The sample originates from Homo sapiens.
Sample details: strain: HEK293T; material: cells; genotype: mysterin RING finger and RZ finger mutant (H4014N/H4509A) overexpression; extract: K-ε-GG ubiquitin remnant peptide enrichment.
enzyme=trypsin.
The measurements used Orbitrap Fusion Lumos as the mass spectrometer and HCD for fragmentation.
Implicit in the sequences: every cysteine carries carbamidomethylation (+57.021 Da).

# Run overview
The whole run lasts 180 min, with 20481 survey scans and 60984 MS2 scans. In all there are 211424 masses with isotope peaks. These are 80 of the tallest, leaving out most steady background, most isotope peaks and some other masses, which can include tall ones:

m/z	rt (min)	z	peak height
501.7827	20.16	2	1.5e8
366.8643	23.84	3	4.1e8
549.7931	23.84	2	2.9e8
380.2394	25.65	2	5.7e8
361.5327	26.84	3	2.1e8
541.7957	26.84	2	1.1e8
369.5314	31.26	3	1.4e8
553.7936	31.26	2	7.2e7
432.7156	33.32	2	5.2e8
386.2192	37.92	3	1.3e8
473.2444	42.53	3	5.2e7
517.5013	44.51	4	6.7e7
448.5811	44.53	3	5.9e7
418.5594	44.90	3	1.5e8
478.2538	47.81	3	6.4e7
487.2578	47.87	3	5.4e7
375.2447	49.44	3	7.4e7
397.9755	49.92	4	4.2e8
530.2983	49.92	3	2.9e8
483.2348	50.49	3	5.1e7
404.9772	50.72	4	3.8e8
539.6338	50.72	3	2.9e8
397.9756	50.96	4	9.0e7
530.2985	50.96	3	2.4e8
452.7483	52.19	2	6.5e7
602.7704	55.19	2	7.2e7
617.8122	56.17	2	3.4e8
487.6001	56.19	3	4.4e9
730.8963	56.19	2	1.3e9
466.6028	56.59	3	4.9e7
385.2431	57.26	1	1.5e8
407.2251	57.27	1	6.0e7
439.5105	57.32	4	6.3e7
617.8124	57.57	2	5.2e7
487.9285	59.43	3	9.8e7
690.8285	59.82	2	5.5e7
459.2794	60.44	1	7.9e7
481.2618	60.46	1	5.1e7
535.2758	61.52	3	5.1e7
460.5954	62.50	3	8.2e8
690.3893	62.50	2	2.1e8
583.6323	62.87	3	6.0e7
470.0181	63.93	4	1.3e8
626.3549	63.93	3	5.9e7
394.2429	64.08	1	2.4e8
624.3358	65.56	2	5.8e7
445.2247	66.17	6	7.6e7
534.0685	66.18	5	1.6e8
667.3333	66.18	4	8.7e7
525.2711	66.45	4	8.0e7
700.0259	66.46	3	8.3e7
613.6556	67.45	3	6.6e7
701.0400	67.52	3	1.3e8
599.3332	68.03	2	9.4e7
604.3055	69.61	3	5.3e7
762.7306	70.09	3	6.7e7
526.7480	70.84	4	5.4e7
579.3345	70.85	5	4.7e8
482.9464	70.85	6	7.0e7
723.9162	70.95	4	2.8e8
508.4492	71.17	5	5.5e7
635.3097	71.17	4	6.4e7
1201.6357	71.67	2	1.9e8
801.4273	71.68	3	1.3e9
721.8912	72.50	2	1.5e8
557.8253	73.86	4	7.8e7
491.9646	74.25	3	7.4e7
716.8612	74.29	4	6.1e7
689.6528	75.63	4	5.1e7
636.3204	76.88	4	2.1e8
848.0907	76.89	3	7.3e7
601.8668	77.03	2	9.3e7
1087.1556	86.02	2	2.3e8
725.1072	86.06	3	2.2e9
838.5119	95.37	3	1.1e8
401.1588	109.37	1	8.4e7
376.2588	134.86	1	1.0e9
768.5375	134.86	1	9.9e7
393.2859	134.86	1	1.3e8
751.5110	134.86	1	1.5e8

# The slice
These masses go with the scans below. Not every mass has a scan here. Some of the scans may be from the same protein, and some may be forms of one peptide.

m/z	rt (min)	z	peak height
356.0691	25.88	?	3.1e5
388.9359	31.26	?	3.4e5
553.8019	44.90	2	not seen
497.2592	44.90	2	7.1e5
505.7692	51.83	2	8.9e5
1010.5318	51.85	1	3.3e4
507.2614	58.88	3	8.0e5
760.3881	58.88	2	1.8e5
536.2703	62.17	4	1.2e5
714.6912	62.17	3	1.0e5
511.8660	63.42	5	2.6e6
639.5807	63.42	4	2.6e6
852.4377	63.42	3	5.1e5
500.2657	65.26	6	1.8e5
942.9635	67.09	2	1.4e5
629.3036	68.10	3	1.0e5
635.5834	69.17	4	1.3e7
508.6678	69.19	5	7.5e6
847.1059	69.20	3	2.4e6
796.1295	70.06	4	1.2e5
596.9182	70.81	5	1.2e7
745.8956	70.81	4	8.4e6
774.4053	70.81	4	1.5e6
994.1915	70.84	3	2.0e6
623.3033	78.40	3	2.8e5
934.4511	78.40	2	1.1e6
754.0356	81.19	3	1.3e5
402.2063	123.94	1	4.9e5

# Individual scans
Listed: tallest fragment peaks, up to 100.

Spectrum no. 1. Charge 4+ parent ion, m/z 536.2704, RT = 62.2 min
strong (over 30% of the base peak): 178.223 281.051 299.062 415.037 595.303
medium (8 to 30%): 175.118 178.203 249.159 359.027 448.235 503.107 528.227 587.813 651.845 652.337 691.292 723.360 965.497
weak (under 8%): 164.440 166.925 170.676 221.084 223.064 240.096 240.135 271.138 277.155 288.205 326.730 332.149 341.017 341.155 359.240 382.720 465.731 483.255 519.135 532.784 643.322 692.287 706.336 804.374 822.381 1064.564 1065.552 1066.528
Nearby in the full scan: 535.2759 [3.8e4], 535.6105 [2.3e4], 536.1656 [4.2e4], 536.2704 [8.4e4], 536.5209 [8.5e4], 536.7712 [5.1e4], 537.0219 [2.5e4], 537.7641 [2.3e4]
Call: EKQCYLQQVK[GG]QFCIR 0.99
Protein: E3 ubiquitin-protein ligase RNF213 (RNF213, Q63HN8)
Fragment annotation:
175.118: y(1)
288.205: y(2)
448.235: y(3)
595.303: y(4)
723.360: y(5)
965.497: y(6)
483.255: y(6)^2
1064.564: y(7)
532.784: y(7)^2
822.381: b(6)
706.336: y(5)-NH3
652.337: y(9)-NH3^2
240.135: b(2)-H2O
528.227: b(4)-H2O
691.292: b(5)-H2O
804.374: b(6)-H2O

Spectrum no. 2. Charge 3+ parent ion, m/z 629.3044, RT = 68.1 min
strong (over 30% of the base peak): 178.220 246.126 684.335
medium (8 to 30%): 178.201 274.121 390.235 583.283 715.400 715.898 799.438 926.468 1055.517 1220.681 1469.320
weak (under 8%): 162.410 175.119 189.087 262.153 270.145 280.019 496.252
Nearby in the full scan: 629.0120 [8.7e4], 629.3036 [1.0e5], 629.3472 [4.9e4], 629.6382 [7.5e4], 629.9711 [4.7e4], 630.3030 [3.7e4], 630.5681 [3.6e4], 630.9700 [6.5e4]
Call: CLEDSILEK[GG]TSAYSR 0.99
Protein: E3 ubiquitin-protein ligase RNF213 (RNF213, Q63HN8)
Fragment annotation:
175.119: y(1)
262.153: y(2)
496.252: y(4)
583.283: y(5)
684.335: y(6)
926.468: y(7)
1055.517: y(8)
274.121: b(2)
246.126: a(2)
189.087: internal-TS

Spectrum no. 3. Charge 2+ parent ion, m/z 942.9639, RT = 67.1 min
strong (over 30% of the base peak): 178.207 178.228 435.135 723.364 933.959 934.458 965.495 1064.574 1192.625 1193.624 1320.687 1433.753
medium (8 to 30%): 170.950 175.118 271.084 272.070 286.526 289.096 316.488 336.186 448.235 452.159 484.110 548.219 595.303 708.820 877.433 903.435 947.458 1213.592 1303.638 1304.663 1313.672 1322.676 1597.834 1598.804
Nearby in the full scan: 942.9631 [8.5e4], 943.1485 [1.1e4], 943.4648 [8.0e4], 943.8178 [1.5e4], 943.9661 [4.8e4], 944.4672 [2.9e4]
Compared with scan 1, the neutral mass is about 257.14 Da lighter. Recurring here: that scan's y(1), y(3), y(4), y(5), y(6) and y(7).
Call: QCYLQQVK[GG]QFCIR 0.99
Protein: E3 ubiquitin-protein ligase RNF213 (RNF213, Q63HN8)
Fragment annotation:
175.118: y(1)
448.235: y(3)
595.303: y(4)
723.364: y(5)
965.495: y(6)
1064.574: y(7)
1192.625: y(8)
1320.687: y(9)
1433.753: y(10)
289.096: b(2)
452.159: b(3)
1303.638: y(9)-NH3
271.084: b(2)-H2O
272.070: b(2)-NH3
435.135: b(3)-NH3
548.219: b(4)-NH3
933.959: parent-H2O^2
934.458: parent-NH3^2
1193.624: y(8) M+1

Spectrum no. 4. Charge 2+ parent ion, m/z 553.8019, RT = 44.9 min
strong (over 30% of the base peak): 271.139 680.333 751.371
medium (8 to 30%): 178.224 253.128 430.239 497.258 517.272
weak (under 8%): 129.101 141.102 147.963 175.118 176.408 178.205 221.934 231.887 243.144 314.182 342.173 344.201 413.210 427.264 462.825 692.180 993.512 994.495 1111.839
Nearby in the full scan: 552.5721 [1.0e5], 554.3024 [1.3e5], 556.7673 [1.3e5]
Call: LK[GG]AYSPASR 0.99
Protein: E3 ubiquitin-protein ligase RNF213 (RNF213, Q63HN8)
Fragment annotation:
175.118: y(1)
430.239: y(4)
517.272: y(5)
680.333: y(6)
751.371: y(7)
993.512: y(8)
497.258: y(8)^2
427.264: b(3)
413.210: y(4)-NH3
314.182: internal-K[GG]A

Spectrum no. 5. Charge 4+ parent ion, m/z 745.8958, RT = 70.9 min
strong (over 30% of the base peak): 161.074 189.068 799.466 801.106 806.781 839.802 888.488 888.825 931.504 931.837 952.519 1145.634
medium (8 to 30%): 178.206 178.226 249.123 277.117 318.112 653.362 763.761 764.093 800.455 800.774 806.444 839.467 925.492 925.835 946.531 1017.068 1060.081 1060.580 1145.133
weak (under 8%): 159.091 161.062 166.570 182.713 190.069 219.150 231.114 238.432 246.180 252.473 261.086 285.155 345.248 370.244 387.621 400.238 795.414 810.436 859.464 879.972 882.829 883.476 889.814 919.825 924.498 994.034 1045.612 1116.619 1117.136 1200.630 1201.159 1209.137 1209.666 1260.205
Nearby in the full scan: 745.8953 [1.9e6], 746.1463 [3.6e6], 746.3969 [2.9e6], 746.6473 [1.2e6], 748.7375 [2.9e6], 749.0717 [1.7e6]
Call: GMEFVQGLSKPGRPHQWVFPK[GG]DVVK 0.85 or GMEFVQGLSKPGRPHQWVFPKDVVK[GG] 0.15
Too few site-determining ions to place the modification firmly.
Protein: E3 ubiquitin-protein ligase RNF213 (RNF213, Q63HN8)
Fragment annotation for the leading candidate:
246.180: y(2)
345.248: y(3)
799.466: y(6)
400.238: y(6)^2
946.531: y(7)
1045.612: y(8)
952.519: y(15)^2
1060.081: y(17)^2
1116.619: y(18)^2
1145.133: y(19)^2
763.761: y(19)^3
806.444: y(20)^3
839.467: y(21)^3
888.488: y(22)^3
931.504: y(23)^3
189.068: b(2)
318.112: b(3)
161.074: a(2)
285.155: internal-VQG
653.362: internal-PK[GG]DVV
159.091: imm(W)
764.093: y(19)^3 M+1
806.781: y(20)^3 M+1
839.802: y(21)^3 M+1
888.825: y(22)^3 M+1
931.837: y(23)^3 M+1
1060.580: y(17)^2 M+1
1145.634: y(19)^2 M+1

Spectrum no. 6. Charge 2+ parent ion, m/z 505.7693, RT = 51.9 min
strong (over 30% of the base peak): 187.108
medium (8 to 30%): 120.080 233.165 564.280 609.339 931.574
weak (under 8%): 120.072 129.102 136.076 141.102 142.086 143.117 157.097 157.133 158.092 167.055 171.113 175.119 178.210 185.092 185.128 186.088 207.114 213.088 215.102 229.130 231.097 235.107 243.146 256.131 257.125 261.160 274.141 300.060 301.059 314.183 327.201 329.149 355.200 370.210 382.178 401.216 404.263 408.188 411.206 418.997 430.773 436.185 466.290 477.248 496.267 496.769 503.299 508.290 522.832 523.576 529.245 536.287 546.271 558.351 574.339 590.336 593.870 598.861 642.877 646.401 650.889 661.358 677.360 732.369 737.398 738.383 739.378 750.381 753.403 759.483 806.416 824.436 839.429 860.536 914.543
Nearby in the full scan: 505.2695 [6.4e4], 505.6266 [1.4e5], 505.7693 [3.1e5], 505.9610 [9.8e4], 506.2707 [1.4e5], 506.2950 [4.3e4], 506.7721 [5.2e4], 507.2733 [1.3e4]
Call: FLK[GG]AYSPA 0.95
Protein: E3 ubiquitin-protein ligase RNF213 (RNF213, Q63HN8)
Fragment annotation:
187.108: y(2)
274.141: y(3)
750.381: y(6)
261.160: b(2)
503.299: b(3)
574.339: b(4)
737.398: b(5)
824.436: b(6)
256.131: y(3)-H2O
732.369: y(6)-H2O
243.146: b(2)-H2O
806.416: b(6)-H2O
233.165: a(2)
496.769: parent-H2O^2
157.097: internal-SP-CO
185.092: internal-SP
207.114: internal-AY-CO
235.107: internal-AY
314.183: internal-K[GG]A
477.248: internal-K[GG]AY
564.280: internal-K[GG]AYS
590.336: internal-LK[GG]AY
120.080: imm(F)
136.076: imm(Y)

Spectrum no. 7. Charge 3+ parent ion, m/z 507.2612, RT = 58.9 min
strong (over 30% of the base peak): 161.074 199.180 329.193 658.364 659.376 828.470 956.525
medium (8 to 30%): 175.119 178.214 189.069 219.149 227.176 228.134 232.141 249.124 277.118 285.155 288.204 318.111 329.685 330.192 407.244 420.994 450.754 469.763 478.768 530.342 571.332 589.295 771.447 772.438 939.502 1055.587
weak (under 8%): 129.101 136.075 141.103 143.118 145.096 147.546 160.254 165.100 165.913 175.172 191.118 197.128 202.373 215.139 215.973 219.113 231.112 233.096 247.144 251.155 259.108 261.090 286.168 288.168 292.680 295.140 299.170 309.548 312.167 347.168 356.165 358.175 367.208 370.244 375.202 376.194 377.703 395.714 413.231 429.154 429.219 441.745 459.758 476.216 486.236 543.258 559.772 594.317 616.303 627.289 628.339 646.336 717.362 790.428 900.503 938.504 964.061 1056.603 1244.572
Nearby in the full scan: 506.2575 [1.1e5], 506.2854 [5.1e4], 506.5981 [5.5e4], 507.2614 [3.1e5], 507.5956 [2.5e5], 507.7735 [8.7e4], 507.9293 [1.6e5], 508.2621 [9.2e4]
Relative to scan 5, this peptide measures about 1460.79 Da lighter. Recurring here: that scan's b(2) and b(3). Shifted by that mass, divided by the ion's charge: that scan's y(17)^2 to 329.685 (y(5)^2 here).
Call: GMEFVQGLSK[GG]PGR 0.99
Protein: E3 ubiquitin-protein ligase RNF213 (RNF213, Q63HN8)
Fragment annotation:
175.119: y(1)
232.141: y(2)
329.193: y(3)
165.100: y(3)^2
571.332: y(4)
286.168: y(4)^2
658.364: y(5)
329.685: y(5)^2
771.447: y(6)
828.470: y(7)
956.525: y(8)
478.768: y(8)^2
1055.587: y(9)
189.069: b(2)
318.111: b(3)
312.167: y(3)-NH3
939.502: y(8)-NH3
469.763: y(8)-H2O^2
161.074: a(2)
219.149: internal-FV-CO
228.134: internal-VQ
233.096: internal-ME-CO
247.144: internal-FV
249.124: internal-EF-CO
259.108: internal-EF-H2O
261.090: internal-ME
277.118: internal-EF
285.155: internal-VQG
299.170: internal-QGL
375.202: internal-FVQ

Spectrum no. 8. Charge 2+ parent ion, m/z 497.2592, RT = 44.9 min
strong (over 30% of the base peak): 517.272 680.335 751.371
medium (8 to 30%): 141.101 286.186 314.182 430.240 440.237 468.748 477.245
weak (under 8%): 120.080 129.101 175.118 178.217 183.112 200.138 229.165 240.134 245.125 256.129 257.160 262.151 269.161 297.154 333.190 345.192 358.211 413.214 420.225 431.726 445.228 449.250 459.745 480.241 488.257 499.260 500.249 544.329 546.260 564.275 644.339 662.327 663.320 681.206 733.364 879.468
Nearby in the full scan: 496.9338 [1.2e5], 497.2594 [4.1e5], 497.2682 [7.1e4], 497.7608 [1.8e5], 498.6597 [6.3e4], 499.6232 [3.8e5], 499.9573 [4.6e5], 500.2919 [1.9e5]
Compared with scan 4, the neutral mass is about 113.09 Da lighter. Shared peaks include that scan's y(1), y(4), y(5), y(6) and y(7). Shifted by that mass: scan 4's b(3) to 314.182 (b(2) here).
Call: K[GG]AYSPASR 0.99
Protein: E3 ubiquitin-protein ligase RNF213 (RNF213, Q63HN8)
Fragment annotation:
175.118: y(1)
262.151: y(2)
333.190: y(3)
430.240: y(4)
517.272: y(5)
680.335: y(6)
751.371: y(7)
314.182: b(2)
477.245: b(3)
564.275: b(4)
245.125: y(2)-NH3
413.214: y(4)-NH3
499.260: y(5)-H2O
500.249: y(5)-NH3
662.327: y(6)-H2O
733.364: y(7)-H2O
297.154: b(2)-NH3
286.186: a(2)
449.250: a(3)
488.257: parent-H2O^2
256.129: internal-SPA

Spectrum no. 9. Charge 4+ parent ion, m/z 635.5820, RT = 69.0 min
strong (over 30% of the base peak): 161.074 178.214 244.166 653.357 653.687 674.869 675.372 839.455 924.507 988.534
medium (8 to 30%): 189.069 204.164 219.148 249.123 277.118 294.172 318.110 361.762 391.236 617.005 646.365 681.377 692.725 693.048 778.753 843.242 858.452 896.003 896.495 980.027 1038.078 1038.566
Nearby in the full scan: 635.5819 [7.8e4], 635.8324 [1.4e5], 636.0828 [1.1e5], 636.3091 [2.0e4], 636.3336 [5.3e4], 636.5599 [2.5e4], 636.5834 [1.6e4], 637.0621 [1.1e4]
Against scan 5, the neutral mass is about 441.26 Da lighter. The peaks in common include that scan's b(2) and b(3). Shifted by that mass, divided by the ion's charge: that scan's y(17)^2 to 839.455 (y(13)^2 here), y(18)^2 to 896.003 (y(14)^2 here), y(19)^2 to 924.507 (y(15)^2 here).
Call: GMEFVQGLSK[GG]PGRPHQWVFPK 0.99
Protein: E3 ubiquitin-protein ligase RNF213 (RNF213, Q63HN8)
Fragment annotation:
244.166: y(2)
391.236: y(3)
1038.566: y(8)
674.869: y(11)^2
839.455: y(13)^2
896.003: y(14)^2
924.507: y(15)^2
988.534: y(16)^2
1038.078: y(17)^2
189.069: b(2)
318.110: b(3)
980.027: y(16)-NH3^2
161.074: a(2)
249.123: internal-EF-CO
277.118: internal-EF
675.372: y(11)^2 M+1

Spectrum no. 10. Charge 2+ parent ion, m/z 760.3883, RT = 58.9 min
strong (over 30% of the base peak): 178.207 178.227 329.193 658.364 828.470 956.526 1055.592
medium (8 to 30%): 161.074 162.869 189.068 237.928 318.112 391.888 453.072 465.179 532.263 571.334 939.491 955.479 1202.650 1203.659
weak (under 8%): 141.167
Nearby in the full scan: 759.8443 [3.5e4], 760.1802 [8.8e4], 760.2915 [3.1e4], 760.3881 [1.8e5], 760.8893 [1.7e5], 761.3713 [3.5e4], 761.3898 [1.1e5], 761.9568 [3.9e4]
The same neutral mass as scan 7, in a different charge state and at about the same time. Shared peaks include scan 7's b(2), b(3), y(3), y(4), y(5), y(7), y(8) and y(9).
Call: GMEFVQGLSK[GG]PGR 0.99
Protein: E3 ubiquitin-protein ligase RNF213 (RNF213, Q63HN8)
Fragment annotation:
329.193: y(3)
571.334: y(4)
658.364: y(5)
828.470: y(7)
956.526: y(8)
1055.592: y(9)
1202.650: y(10)
189.068: b(2)
318.112: b(3)
465.179: b(4)
939.491: y(8)-NH3
161.074: a(2)
1203.659: y(10) M+1

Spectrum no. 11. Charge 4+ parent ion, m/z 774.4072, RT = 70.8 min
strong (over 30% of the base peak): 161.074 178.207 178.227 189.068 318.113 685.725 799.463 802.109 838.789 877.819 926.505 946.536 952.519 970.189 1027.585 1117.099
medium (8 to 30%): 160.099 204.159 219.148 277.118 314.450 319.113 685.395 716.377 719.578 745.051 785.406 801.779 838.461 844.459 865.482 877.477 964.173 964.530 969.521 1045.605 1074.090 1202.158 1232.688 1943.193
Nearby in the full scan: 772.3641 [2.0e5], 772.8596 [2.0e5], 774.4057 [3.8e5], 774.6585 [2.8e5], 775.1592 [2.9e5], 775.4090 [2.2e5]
Call: GMEFVQGLSK[GG]PGRPHQWVFPK[GG]DVVK 0.25 or GMEFVQGLSK[GG]PGRPHQWVFPKDVVK[GG] 0.15 or something unlisted 0.60
Too few site-determining ions to place the modification firmly.
Protein: E3 ubiquitin-protein ligase RNF213 (RNF213, Q63HN8), if the peptide is right
Fragment annotation for the leading candidate:
799.463: y(6)
946.536: y(7)
1045.605: y(8)
952.519: y(15)^2
1117.099: y(17)^2
1202.158: y(19)^2
801.779: y(19)^3
844.459: y(20)^3
877.477: y(21)^3
926.505: y(22)^3
969.521: y(23)^3
189.068: b(2)
318.113: b(3)
685.395: y(5)-NH3
1027.585: y(8)-H2O
161.074: a(2)
277.118: internal-EF
802.109: y(19)^3 M+1
877.819: y(21)^3 M+1

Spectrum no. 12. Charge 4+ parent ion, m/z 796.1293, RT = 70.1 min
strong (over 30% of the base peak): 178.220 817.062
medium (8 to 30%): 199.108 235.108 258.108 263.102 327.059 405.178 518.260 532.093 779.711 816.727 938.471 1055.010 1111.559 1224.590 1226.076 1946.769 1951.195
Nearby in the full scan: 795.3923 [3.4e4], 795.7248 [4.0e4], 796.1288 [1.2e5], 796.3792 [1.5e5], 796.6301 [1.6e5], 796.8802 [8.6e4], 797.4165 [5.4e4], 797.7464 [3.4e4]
Call: unassigned

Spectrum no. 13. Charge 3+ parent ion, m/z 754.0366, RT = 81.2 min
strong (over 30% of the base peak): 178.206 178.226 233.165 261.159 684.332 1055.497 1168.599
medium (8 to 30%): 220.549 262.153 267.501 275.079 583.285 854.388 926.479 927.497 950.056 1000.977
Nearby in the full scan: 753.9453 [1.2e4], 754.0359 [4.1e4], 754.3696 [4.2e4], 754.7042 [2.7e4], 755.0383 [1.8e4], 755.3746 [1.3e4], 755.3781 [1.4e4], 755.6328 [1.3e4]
Against scan 2, the neutral mass is about 374.20 Da heavier. The peaks in common include scan 2's y(2), y(5), y(6), y(7) and y(8).
Call: FINCLEDSILEK[GG]TSAYSR 0.90
Protein: E3 ubiquitin-protein ligase RNF213 (RNF213, Q63HN8)
Fragment annotation:
262.153: y(2)
583.285: y(5)
684.332: y(6)
926.479: y(7)
1055.497: y(8)
1168.599: y(9)
261.159: b(2)
233.165: a(2)
275.079: internal-NC

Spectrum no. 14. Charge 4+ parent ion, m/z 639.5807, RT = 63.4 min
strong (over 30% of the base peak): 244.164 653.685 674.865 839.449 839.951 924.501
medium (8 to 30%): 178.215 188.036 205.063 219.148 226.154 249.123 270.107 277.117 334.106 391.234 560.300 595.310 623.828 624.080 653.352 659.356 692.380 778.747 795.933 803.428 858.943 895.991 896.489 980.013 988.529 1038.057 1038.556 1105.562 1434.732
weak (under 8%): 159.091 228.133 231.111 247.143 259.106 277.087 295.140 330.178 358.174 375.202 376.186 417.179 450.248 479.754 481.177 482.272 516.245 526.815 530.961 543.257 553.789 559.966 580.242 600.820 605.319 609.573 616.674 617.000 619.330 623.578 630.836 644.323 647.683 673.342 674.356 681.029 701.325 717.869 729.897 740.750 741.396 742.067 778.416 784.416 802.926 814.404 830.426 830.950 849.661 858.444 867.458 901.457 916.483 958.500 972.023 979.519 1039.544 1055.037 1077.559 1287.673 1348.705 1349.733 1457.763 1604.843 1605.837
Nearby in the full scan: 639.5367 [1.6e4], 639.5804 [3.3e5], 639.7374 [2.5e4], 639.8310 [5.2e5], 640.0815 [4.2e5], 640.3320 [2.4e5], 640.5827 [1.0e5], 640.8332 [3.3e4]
Compared with scan 9, the neutral mass is about 15.99 Da heavier. The peaks in common include that scan's y(3), y(8), y(11)^2, y(13)^2, y(14)^2, y(15)^2, y(16)^2 and y(17)^2. Shifted by that mass: that scan's b(2) to 205.063, b(3) to 334.106.
Call: GM[Oxidation]EFVQGLSK[GG]PGRPHQWVFPK 0.99
Protein: E3 ubiquitin-protein ligase RNF213 (RNF213, Q63HN8)
Fragment annotation:
244.164: y(2)
391.234: y(3)
1038.556: y(8)
674.865: y(11)^2
450.248: y(11)^3
795.933: y(12)^2
530.961: y(12)^3
839.449: y(13)^2
559.966: y(13)^3
895.991: y(14)^2
924.501: y(15)^2
616.674: y(15)^3
988.529: y(16)^2
659.356: y(16)^3
1038.057: y(17)^2
692.380: y(17)^3
741.396: y(18)^3
784.416: y(19)^3
205.063: b(2)
334.106: b(3)
481.177: b(4)
580.242: b(5)
226.154: y(2)-H2O
330.178: y(5)-NH3^2
979.519: y(16)-H2O^2
980.013: y(16)-NH3^2
270.107: b(3)-CH4SO
516.245: b(5)-CH4SO
701.325: b(7)-CH4SO
814.404: b(8)-CH4SO
623.578: parent-CH4SO^4
219.148: internal-FV-CO
228.133: internal-VQ
247.143: internal-FV
249.123: internal-EF-CO
259.106: internal-EF-H2O
277.087: internal-M[Oxidation]E
277.117: internal-EF
358.174: internal-EFV-H2O
375.202: internal-FVQ
376.186: internal-EFV
159.091: imm(W)
560.300: y(13)^3 M+1
623.828: parent-CH4SO^4 M+1
624.080: parent-CH4SO^4 M+2
839.951: y(13)^2 M+1
896.489: y(14)^2 M+1

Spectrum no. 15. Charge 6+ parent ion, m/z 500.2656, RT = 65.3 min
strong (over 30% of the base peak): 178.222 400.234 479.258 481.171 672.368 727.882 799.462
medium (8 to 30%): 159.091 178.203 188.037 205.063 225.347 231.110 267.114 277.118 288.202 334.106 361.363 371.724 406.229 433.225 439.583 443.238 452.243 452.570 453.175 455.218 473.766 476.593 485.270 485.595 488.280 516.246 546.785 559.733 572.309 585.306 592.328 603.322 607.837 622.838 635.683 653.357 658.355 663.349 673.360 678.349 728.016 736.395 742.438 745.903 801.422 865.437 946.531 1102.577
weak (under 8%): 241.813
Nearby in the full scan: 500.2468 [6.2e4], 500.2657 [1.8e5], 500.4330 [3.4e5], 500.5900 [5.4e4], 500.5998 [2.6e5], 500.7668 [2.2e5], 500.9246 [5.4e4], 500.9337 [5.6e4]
Against scan 5, the neutral mass is about 16.00 Da heavier. Shared peaks include scan 5's y(6), y(6)^2 and y(7). Moved by the same mass: that scan's b(2) to 205.063, b(3) to 334.106.
Call: GM[Oxidation]EFVQGLSKPGRPHQWVFPK[GG]DVVK 0.50 or GM[Oxidation]EFVQGLSKPGRPHQWVFPKDVVK[GG] 0.05 or something unlisted 0.45
Too few site-determining ions to place the modification firmly.
Protein: E3 ubiquitin-protein ligase RNF213 (RNF213, Q63HN8), if the peptide is right
Fragment annotation for the leading candidate:
799.462: y(6)
400.234: y(6)^2
946.531: y(7)
473.766: y(7)^2
205.063: b(2)
334.106: b(3)
481.171: b(4)
453.175: a(4)
653.357: internal-PK[GG]DVV
159.091: imm(W)

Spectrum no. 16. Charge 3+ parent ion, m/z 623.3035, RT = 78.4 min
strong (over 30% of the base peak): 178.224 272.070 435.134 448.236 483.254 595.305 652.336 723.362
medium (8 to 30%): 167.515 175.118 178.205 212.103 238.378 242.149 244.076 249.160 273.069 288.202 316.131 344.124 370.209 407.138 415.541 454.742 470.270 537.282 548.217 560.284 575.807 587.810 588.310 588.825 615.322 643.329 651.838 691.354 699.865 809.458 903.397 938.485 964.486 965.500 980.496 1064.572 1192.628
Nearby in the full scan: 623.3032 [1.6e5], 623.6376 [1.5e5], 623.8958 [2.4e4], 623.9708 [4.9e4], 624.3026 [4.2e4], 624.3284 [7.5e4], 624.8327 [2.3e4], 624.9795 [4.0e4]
Relative to scan 3, this peptide measures about 17.02 Da lighter. Shared peaks include scan 3's y(1), y(3), y(4), y(5), y(6), y(7) and y(8). Shifted by that mass: that scan's b(2) to 272.070, b(3) to 435.134.
Call: [Gln->pyro-Glu]-QCYLQQVK[GG]QFCIR 0.99
Protein: E3 ubiquitin-protein ligase RNF213 (RNF213, Q63HN8)
Fragment annotation:
175.118: y(1)
288.202: y(2)
448.236: y(3)
595.305: y(4)
723.362: y(5)
965.500: y(6)
483.254: y(6)^2
1064.572: y(7)
1192.628: y(8)
272.070: b(2)
435.134: b(3)
548.217: b(4)
903.397: b(7)
588.310: y(8)-NH3^2
652.336: y(9)-NH3^2
244.076: a(2)
407.138: a(3)
242.149: internal-LQ
370.209: internal-LQQ
470.270: internal-QVK[GG]

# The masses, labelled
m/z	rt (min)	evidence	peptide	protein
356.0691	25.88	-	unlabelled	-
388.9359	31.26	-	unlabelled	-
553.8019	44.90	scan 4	LK[GG]AYSPASR	RNF213
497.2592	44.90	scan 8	K[GG]AYSPASR	RNF213
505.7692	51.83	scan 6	FLK[GG]AYSPA	RNF213
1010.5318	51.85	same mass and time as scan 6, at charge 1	FLK[GG]AYSPA	RNF213
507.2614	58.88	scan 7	GMEFVQGLSK[GG]PGR	RNF213
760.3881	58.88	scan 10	GMEFVQGLSK[GG]PGR	RNF213
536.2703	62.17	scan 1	EKQCYLQQVK[GG]QFCIR	RNF213
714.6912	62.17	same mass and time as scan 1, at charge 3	EKQCYLQQVK[GG]QFCIR	RNF213
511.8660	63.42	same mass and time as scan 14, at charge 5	GM[Oxidation]EFVQGLSK[GG]PGRPHQWVFPK	RNF213
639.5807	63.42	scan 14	GM[Oxidation]EFVQGLSK[GG]PGRPHQWVFPK	RNF213
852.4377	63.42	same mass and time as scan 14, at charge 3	GM[Oxidation]EFVQGLSK[GG]PGRPHQWVFPK	RNF213
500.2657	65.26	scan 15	GM[Oxidation]EFVQGLSKPGRPHQWVFPK[GG]DVVK (uncertain)	RNF213, if the peptide is right
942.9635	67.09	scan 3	QCYLQQVK[GG]QFCIR	RNF213
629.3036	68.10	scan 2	CLEDSILEK[GG]TSAYSR	RNF213
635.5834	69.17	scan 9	GMEFVQGLSK[GG]PGRPHQWVFPK	RNF213
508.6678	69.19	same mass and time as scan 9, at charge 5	GMEFVQGLSK[GG]PGRPHQWVFPK	RNF213
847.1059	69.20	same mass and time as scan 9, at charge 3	GMEFVQGLSK[GG]PGRPHQWVFPK	RNF213
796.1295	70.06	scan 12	unlabelled	-
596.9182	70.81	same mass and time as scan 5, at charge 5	GMEFVQGLSKPGRPHQWVFPK[GG]DVVK (site uncertain)	RNF213
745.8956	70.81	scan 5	GMEFVQGLSKPGRPHQWVFPK[GG]DVVK (site uncertain)	RNF213
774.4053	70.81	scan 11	GMEFVQGLSK[GG]PGRPHQWVFPK[GG]DVVK (only a guess)	RNF213, if the peptide is right
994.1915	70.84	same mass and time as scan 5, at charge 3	GMEFVQGLSKPGRPHQWVFPK[GG]DVVK (site uncertain)	RNF213
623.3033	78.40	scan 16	[Gln->pyro-Glu]-QCYLQQVK[GG]QFCIR	RNF213
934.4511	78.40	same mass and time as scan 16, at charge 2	[Gln->pyro-Glu]-QCYLQQVK[GG]QFCIR	RNF213
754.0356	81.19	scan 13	FINCLEDSILEK[GG]TSAYSR	RNF213
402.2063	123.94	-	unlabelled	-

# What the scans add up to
- Scans 1, 2, 3, 4, 5, 6, 7, 8, 9, 10, 13, 14 and 16: 10 peptides of E3 ubiquitin-protein ligase RNF213 (RNF213, Q63HN8). These scans cover residues 4174-4191, 4204-4213, 4255-4269 and 4288-4312 of its 5207 residues. Scans 11 and 15 may belong here too.